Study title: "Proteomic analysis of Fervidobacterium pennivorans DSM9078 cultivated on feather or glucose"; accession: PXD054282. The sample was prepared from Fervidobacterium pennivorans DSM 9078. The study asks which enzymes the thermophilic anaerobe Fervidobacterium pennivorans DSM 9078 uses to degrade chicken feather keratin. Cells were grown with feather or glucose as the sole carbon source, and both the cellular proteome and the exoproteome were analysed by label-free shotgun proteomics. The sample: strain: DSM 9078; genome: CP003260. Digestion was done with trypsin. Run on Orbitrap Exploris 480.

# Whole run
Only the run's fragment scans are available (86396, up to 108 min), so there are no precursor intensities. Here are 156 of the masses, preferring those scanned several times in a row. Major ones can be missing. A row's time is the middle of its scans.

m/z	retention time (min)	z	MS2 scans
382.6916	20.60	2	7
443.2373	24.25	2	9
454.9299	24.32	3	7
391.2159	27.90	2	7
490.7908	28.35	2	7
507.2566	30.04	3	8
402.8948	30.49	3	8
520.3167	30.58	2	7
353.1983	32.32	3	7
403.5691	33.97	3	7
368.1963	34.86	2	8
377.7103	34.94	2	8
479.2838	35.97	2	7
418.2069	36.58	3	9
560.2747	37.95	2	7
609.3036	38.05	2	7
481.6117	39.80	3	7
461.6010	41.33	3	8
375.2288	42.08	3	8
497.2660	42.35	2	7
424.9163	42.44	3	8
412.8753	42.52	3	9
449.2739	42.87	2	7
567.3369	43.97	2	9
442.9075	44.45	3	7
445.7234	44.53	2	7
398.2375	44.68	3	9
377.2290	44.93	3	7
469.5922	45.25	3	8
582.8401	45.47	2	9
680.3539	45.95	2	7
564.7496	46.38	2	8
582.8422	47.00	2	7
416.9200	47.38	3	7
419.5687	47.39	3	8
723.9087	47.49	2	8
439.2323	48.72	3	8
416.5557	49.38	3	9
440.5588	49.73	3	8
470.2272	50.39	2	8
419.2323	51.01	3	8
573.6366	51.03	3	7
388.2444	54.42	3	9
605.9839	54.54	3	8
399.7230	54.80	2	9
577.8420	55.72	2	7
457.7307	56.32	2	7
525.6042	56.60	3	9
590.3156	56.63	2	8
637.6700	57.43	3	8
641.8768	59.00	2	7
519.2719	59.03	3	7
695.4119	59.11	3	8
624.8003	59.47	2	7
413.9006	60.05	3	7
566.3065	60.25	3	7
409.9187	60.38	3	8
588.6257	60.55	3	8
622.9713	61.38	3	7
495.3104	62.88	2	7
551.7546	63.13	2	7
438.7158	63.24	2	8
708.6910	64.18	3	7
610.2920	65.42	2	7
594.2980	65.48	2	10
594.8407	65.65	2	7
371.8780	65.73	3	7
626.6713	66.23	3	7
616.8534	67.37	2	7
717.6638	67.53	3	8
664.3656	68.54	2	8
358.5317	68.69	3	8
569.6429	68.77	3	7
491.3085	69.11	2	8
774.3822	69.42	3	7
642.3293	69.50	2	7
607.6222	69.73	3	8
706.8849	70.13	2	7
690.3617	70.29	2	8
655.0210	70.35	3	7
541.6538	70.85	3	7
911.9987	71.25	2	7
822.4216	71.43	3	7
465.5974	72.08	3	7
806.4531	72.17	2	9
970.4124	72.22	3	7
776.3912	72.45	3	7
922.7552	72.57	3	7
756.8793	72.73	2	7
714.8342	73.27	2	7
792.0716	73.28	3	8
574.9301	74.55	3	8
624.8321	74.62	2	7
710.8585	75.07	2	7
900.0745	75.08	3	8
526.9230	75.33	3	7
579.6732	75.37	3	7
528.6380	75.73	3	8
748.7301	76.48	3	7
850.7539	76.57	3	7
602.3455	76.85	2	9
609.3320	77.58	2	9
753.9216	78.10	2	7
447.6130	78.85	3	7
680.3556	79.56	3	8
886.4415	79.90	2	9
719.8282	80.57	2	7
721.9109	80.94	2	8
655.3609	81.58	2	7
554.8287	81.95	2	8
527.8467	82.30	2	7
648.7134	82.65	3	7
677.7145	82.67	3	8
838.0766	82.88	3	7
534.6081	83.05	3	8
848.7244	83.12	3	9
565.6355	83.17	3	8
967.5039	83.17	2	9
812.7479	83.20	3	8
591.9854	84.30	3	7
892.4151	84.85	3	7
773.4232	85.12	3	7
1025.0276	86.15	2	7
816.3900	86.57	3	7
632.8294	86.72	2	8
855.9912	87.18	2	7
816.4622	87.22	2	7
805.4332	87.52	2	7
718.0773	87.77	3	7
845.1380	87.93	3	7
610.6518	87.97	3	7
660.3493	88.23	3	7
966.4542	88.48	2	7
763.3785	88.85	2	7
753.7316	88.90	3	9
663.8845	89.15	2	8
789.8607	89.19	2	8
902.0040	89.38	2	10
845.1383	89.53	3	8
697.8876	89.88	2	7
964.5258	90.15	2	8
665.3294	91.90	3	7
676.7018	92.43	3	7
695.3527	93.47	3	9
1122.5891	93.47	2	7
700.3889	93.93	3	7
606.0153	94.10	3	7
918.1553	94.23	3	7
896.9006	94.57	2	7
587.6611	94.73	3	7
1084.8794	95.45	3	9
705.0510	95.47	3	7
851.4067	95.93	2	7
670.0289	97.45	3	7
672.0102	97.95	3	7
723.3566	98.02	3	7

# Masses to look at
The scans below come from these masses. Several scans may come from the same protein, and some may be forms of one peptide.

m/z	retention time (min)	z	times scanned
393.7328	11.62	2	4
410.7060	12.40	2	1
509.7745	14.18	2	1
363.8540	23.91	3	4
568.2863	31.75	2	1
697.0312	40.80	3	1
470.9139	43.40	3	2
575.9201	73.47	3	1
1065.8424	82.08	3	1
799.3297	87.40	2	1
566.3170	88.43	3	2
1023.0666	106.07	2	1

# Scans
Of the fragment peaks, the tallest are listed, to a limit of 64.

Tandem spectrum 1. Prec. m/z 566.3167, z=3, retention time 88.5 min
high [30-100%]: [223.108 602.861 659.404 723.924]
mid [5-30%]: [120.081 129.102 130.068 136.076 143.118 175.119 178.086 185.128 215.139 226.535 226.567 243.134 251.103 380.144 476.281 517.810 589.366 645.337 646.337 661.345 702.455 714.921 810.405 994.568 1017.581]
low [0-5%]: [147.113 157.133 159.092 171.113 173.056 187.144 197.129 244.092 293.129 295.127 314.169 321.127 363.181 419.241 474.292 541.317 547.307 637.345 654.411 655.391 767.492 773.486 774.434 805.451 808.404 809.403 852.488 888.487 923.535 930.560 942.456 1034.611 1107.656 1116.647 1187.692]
Best match: SYELAVSYLLNLRR
Estimated probability: 0.99
Also possible: none
Protein: Protein translocase subunit SecA (secA, H9UDU6)
Peak labels: 136.076 imm Y | 143.118 internal AV-CO | 157.133 internal LA-CO | 171.113 internal AV | 175.119 y1 | 185.128 internal LA | 215.139 internal EL-CO | 223.108 a2 | 243.134 internal EL | 251.103 b2 | 314.169 internal ELA | 380.144 b3 | 474.292 y7(2+) | 517.810 y8(2+) | 541.317 y4-NH3 | 602.861 y10(2+) | 654.411 y5-NH3 | 659.404 y11(2+) | 714.921 y12-H2O(2+) | 723.924 y12(2+) | 767.492 y6-NH3 | 805.451 y13(2+) | 930.560 y7-NH3 | 1017.581 y8-NH3 | 1034.611 y8 | 1116.647 y9-NH3 | 1187.692 y10-NH3
Likely co-fragmented peptide: APLRETIAAAIITLSR/3 at m/z 566.01, with 476.281 y4 | 589.366 y5 | 702.455 y6 | 773.486 y7 | 852.488 b8 | 923.535 b9 | 994.568 b10 | 1107.656 b11

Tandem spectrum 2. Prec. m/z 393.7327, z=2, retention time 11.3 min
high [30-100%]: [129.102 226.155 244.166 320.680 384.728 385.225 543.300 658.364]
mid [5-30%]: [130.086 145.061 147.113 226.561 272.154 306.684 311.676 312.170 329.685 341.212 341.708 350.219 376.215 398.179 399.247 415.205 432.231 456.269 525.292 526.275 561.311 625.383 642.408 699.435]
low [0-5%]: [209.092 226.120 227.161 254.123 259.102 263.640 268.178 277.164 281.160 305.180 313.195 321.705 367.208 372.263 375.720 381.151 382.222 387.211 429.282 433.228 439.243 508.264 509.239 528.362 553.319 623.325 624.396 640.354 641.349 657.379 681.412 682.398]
Best match: SGNRKPK
Estimated probability: 0.99
Also possible: none
Protein: Protein translocase subunit SecA (secA, H9UDU6)
Peak labels: 129.102 y1-H2O | 130.086 y1-NH3 | 145.061 b2 | 147.113 y1 | 226.155 y2-H2O | 227.161 y2-H2O isotope | 244.166 y2 | 259.102 b3 | 263.640 b5-NH3(2+) | 272.154 b5(2+) | 311.676 b6-H2O(2+) | 312.170 b6-NH3(2+) | 313.195 y5-NH3(2+) | 320.680 b6(2+) | 321.705 y5(2+) | 341.708 y6-NH3(2+) | 350.219 y6(2+) | 372.263 y3 | 384.728 p-H2O(2+) | 387.211 a4 | 398.179 b4-NH3 | 399.247 internal NRK | 415.205 b4 | 456.269 internal GNRK | 525.292 b5-H2O | 526.275 b5-NH3 | 528.362 y4 | 543.300 b5 | 623.325 b6-NH3 | 625.383 y5-NH3 | 640.354 b6 | 642.408 y5 | 682.398 y6-NH3

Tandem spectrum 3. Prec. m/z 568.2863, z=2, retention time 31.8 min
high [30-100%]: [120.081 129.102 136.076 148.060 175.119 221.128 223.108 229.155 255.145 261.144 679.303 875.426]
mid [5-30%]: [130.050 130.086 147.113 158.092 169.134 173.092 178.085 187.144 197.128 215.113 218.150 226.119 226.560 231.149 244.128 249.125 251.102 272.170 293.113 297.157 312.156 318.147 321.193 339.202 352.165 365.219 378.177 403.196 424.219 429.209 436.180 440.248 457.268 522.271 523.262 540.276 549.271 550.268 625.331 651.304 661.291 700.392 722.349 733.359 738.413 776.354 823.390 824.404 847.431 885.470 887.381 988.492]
Best match: SYGQKDPVLE
Estimated probability: 0.99
Also possible: none
Protein: Protein translocase subunit SecA (secA, H9UDU6)
Peak labels: 130.050 y1-H2O | 136.076 imm Y | 148.060 y1 | 169.134 internal PV-CO | 197.128 internal PV | 223.108 a2 | 244.128 internal KD | 251.102 b2 | 261.144 y2 | 312.156 internal DPV | 429.209 b8-H2O(2+) | 436.180 b4 | 440.248 internal KDPV | 457.268 y4 | 651.304 a6 | 661.291 b6-H2O | 679.303 b6 | 700.392 y6 | 776.354 b7 | 847.431 a8 | 875.426 b8 | 885.470 y8 | 988.492 b9

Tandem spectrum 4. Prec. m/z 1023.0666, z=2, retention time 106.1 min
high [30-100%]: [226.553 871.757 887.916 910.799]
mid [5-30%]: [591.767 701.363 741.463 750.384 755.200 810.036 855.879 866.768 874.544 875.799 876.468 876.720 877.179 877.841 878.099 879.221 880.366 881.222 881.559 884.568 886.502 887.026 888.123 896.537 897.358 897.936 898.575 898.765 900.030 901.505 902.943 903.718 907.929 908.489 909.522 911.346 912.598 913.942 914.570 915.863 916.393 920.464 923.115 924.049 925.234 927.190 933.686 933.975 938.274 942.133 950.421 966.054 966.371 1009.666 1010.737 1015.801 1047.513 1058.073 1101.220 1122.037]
Best match: none found

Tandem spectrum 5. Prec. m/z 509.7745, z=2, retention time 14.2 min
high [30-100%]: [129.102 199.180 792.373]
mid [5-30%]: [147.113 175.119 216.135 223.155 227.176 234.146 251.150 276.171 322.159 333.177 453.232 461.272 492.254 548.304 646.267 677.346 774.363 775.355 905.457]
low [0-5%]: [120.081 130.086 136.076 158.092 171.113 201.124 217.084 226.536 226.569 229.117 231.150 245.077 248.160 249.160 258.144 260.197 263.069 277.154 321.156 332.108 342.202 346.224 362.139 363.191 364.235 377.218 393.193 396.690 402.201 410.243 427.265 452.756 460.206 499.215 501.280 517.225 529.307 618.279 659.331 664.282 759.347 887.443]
Best match: LIDESKGEK
Estimated probability: 0.99
Also possible: none
Protein: Protein translocase subunit SecA (secA, H9UDU6)
Peak labels: 129.102 y1-H2O | 130.086 y1-NH3 | 147.113 y1 | 199.180 a2 | 201.124 internal ID-CO | 216.135 internal SK | 217.084 internal ES | 227.176 b2 | 229.117 internal ID | 245.077 internal DE | 258.144 y2-H2O | 332.108 internal DES | 333.177 y3 | 342.202 b3 | 363.191 b7-H2O(2+) | 396.690 y7(2+) | 402.201 internal ESKG | 453.232 y8(2+) | 460.206 internal DESK | 461.272 y4 | 548.304 y5 | 659.331 y6-H2O | 677.346 y6 | 774.363 y7-H2O | 792.373 y7 | 887.443 y8-H2O | 905.457 y8

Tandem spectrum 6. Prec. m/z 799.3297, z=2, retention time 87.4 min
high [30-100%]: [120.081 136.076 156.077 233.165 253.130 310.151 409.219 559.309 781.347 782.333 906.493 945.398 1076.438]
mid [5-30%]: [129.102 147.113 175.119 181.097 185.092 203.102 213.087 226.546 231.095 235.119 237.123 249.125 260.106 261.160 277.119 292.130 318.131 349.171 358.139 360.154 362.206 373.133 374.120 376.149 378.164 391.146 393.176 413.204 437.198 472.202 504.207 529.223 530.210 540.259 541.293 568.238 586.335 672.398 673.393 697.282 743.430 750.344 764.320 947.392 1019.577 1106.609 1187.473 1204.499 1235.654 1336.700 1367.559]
Best match: ETYQMFTEMMMR
Estimated probability: 0.99
Also possible: none
Protein: Protein translocase subunit SecA (secA, H9UDU6)
Peak labels: 120.081 imm F | 136.076 imm Y | 175.119 y1 | 203.102 a2 | 213.087 b2-H2O | 231.095 b2 | 360.154 internal FTE-H2O | 376.149 b3-H2O | 378.164 internal FTE | 393.176 internal TYQ | 437.198 y3 | 504.207 b4-H2O | 530.210 y8-NH3(2+) | 568.238 y4 | 697.282 y5 | 945.398 y7 | 1076.438 y8 | 1187.473 y9-NH3 | 1204.499 y9 | 1367.559 y10
Likely co-fragmented peptide: LFTESIYALPLSDK/2 at m/z 798.93, with 147.113 y1 | 261.160 b2 | 349.171 y3 | 362.206 b3 | 559.309 y5 | 743.430 y7 | 906.493 y8 | 1019.577 y9 | 1106.609 y10 | 1235.654 y11 | 1336.700 y12

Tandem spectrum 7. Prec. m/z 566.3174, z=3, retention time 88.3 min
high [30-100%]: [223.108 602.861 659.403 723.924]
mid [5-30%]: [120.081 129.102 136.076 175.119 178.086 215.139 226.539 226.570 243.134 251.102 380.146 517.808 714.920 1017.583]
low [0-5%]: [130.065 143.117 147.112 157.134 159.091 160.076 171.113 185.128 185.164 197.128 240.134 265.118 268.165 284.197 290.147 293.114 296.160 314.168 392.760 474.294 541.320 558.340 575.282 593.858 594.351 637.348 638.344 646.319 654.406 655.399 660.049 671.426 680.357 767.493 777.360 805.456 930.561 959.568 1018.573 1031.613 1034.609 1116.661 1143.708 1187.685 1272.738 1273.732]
The same precursor as scan 1 and at about the same time. Recurring here: scan 1's y1, y7(2+), y8, y8(2+), y10(2+), y11(2+), y12(2+) and y13(2+).
Best match: SYELAVSYLLNLRR
Estimated probability: 0.99
Also possible: none
Protein: Protein translocase subunit SecA (secA, H9UDU6)
Peak labels: 136.076 imm Y | 143.117 internal AV-CO | 157.134 internal LA-CO | 171.113 internal AV | 175.119 y1 | 185.128 internal LA | 215.139 internal EL-CO | 223.108 a2 | 243.134 internal EL | 251.102 b2 | 265.118 internal YE-CO | 284.197 internal LAV | 293.114 internal YE | 296.160 internal ELA-H2O | 314.168 internal ELA | 380.146 b3 | 392.760 y6(2+) | 474.294 y7(2+) | 517.808 y8(2+) | 541.320 y4-NH3 | 593.858 y10-H2O(2+) | 594.351 y10-NH3(2+) | 602.861 y10(2+) | 654.406 y5-NH3 | 659.403 y11(2+) | 671.426 y5 | 714.920 y12-H2O(2+) | 723.924 y12(2+) | 767.493 y6-NH3 | 805.456 y13(2+) | 1017.583 y8-NH3 | 1034.609 y8 | 1116.661 y9-NH3 | 1187.685 y10-NH3

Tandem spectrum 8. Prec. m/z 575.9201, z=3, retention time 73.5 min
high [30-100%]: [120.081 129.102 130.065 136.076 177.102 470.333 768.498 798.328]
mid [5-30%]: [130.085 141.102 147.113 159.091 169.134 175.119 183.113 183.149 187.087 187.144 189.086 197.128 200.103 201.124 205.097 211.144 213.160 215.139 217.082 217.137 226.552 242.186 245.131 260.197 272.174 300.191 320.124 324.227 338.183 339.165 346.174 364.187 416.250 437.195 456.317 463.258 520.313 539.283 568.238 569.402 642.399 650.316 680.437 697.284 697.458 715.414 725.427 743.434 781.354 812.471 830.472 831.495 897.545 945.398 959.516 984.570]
Compared with scan 6, this peptide measures about 128.09 Da heavier. Shared peaks include that scan's y1, y3, y4, y5 and y7.
Best match: KETYQMFTEMMMR
Estimated probability: 0.99
Also possible: none
Protein: Protein translocase subunit SecA (secA, H9UDU6)
Peak labels: 120.081 imm F | 136.076 imm Y | 175.119 y1 | 437.195 y3 | 568.238 y4 | 650.316 b5 | 697.284 y5 | 781.354 b6 | 798.328 y6 | 945.398 y7
Likely co-fragmented peptide: KITIWTSEAQVPILK/3 at m/z 576.34, with 147.113 y1 | 242.186 b2 | 260.197 y2 | 456.317 b4 | 470.333 y4 | 569.402 y5 | 642.399 b5 | 697.458 y6 | 768.498 y7 | 830.472 b7 | 897.545 y8 | 959.516 b8 | 984.570 y9

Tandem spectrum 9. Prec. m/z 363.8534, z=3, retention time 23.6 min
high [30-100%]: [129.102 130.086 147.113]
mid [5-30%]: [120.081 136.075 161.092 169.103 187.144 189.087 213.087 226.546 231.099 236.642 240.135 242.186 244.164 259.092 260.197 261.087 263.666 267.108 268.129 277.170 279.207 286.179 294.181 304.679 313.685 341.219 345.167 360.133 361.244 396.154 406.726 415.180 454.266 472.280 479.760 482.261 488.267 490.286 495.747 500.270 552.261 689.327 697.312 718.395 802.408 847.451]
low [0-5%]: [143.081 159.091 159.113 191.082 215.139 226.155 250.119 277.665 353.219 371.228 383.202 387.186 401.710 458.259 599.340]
Best match: VSTIHEEFK
Estimated probability: 0.90
Also possible: none
Protein: Protein translocase subunit SecA (secA, H9UDU6)
Peak labels: 120.081 imm F | 129.102 y1-H2O | 130.086 y1-NH3 | 147.113 y1 | 159.113 a2 | 294.181 y2 | 345.167 y5(2+) | 396.154 internal HEE | 401.710 y6(2+) | 495.747 y8(2+) | 552.261 y4 | 689.327 y5 | 802.408 y6

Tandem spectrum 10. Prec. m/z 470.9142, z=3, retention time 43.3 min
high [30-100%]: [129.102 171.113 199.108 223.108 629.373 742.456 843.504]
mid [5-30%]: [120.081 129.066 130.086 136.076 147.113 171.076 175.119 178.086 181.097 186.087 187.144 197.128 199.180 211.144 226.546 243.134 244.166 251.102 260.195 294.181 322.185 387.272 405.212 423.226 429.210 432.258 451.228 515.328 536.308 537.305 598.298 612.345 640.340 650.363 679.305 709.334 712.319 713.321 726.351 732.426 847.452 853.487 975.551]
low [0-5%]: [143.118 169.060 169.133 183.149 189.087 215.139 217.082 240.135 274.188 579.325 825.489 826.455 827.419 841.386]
Compared with scan 3, this peptide measures about 275.16 Da heavier. Shared peaks include that scan's b2 and b6. Moved by the same mass: scan 3's y1 to 423.226 (y3 here), y2 to 536.308 (y4 here), y4 to 732.426 (y6 here), y6 to 975.551 (y8 here).
Best match: SYGQKDPVLEFK
Estimated probability: 0.99
Also possible: none
Protein: Protein translocase subunit SecA (secA, H9UDU6)
Peak labels: 120.081 imm F | 129.102 y1-H2O | 130.086 y1-NH3 | 136.076 imm Y | 147.113 y1 | 223.108 a2 | 251.102 b2 | 294.181 y2 | 405.212 y3-H2O | 423.226 y3 | 429.210 b8-H2O(2+) | 536.308 y4 | 679.305 b6 | 732.426 y6 | 847.452 y7 | 975.551 y8
Likely co-fragmented peptide: PTINQLVR/2 at m/z 470.78, with 175.119 y1 | 199.108 b2 | 274.188 y2 | 387.272 y3 | 515.328 y4 | 629.373 y5 | 742.456 y6 | 843.504 y7

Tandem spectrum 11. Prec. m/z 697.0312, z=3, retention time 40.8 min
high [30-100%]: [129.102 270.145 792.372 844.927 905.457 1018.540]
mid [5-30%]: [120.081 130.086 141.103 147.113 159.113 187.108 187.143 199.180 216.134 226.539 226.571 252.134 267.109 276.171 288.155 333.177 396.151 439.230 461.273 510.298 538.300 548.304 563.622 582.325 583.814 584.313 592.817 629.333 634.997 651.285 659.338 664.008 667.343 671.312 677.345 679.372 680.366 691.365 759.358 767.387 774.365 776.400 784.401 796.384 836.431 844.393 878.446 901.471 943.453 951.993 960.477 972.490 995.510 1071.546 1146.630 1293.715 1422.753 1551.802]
Relative to scan 9, the neutral mass is about 999.53 Da heavier. The peaks in common include scan 9's y1. Shifted by that mass, divided by the ion's charge: that scan's y2 to 1293.715 (y11 here), y4 to 1551.802 (y13 here), y5(2+) to 844.927 (y14(2+) here), y6(2+) to 901.471 (y15(2+) here), y8(2+) to 995.510 (y17(2+) here).
Best match: VSTIHEEFKLIDESKGEK
Estimated probability: 0.99
Also possible: none
Protein: Protein translocase subunit SecA (secA, H9UDU6)
Peak labels: 120.081 imm F | 129.102 y1-H2O | 130.086 y1-NH3 | 147.113 y1 | 159.113 a2 | 187.108 b2 | 216.134 internal SK | 267.109 internal HE | 270.145 b3-H2O | 276.171 internal FK | 288.155 b3 | 333.177 y3 | 396.151 internal HEE | 439.230 internal STIH | 461.273 y4 | 538.300 b5 | 548.304 y5 | 583.814 b10-H2O(2+) | 584.313 b10-NH3(2+) | 592.817 b10(2+) | 634.997 y16(3+) | 659.338 y6-H2O | 664.008 y17(3+) | 667.343 b6 | 677.345 y6 | 691.365 p-NH3(3+) | 767.387 y13-H2O(2+) | 774.365 y7-H2O | 776.400 y13(2+) | 792.372 y7 | 796.384 b7 | 844.927 y14(2+) | 901.471 y15(2+) | 905.457 y8 | 943.453 b8 | 951.993 y16(2+) | 995.510 y17(2+) | 1018.540 y9 | 1071.546 b9 | 1146.630 y10 | 1293.715 y11 | 1422.753 y12 | 1551.802 y13

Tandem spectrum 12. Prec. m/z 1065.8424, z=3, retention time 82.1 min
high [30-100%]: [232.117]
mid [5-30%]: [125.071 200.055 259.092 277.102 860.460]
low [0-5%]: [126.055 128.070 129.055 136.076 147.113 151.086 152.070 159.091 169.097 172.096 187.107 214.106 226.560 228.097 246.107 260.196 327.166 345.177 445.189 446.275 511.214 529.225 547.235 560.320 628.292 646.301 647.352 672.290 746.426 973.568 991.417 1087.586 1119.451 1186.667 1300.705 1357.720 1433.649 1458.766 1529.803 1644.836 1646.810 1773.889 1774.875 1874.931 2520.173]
Best match: unassigned

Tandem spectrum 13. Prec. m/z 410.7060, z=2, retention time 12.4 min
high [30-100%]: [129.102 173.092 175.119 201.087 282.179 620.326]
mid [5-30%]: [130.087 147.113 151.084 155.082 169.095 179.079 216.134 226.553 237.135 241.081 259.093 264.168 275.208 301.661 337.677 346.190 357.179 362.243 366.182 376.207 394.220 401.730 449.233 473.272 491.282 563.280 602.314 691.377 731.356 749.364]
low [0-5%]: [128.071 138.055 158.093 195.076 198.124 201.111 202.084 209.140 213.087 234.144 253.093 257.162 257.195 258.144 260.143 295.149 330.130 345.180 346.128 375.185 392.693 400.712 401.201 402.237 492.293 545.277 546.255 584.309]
Best match: AEEESKK
Estimated probability: 0.99
Also possible: none
Protein: Protein translocase subunit SecA (secA, H9UDU6)
Peak labels: 129.102 y1-H2O | 130.087 y1-NH3 | 147.113 y1 | 173.092 a2 | 198.124 internal SK-H2O | 201.087 b2 | 216.134 internal SK | 241.081 internal EE-H2O | 257.195 y2-H2O | 259.093 internal EE | 275.208 y2 | 301.661 y5-H2O(2+) | 330.130 b3 | 345.180 internal ESK | 362.243 y3 | 366.182 y6-H2O(2+) | 375.185 y6(2+) | 473.272 y4-H2O | 491.282 y4 | 602.314 y5-H2O | 620.326 y5 | 731.356 y6-H2O | 749.364 y6

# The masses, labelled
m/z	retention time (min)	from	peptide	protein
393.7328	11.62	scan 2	SGNRKPK	secA
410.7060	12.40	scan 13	AEEESKK	secA
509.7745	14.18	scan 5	LIDESKGEK	secA
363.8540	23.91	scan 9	VSTIHEEFK	secA
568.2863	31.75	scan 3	SYGQKDPVLE	secA
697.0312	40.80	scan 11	VSTIHEEFKLIDESKGEK	secA
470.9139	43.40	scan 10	SYGQKDPVLEFK	secA
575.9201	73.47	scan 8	KETYQMFTEMMMR	secA
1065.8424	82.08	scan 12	unknown	-
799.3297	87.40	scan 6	ETYQMFTEMMMR	secA
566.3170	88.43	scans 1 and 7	SYELAVSYLLNLRR	secA
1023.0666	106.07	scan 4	unknown	-

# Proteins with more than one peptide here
- Scans 1, 2, 3, 5, 6, 7, 8, 9, 10, 11 and 13: 10 peptides of Protein translocase subunit SecA (secA, H9UDU6). These scans cover residues 785-823, 828-834 and 839-863 of its 869 residues.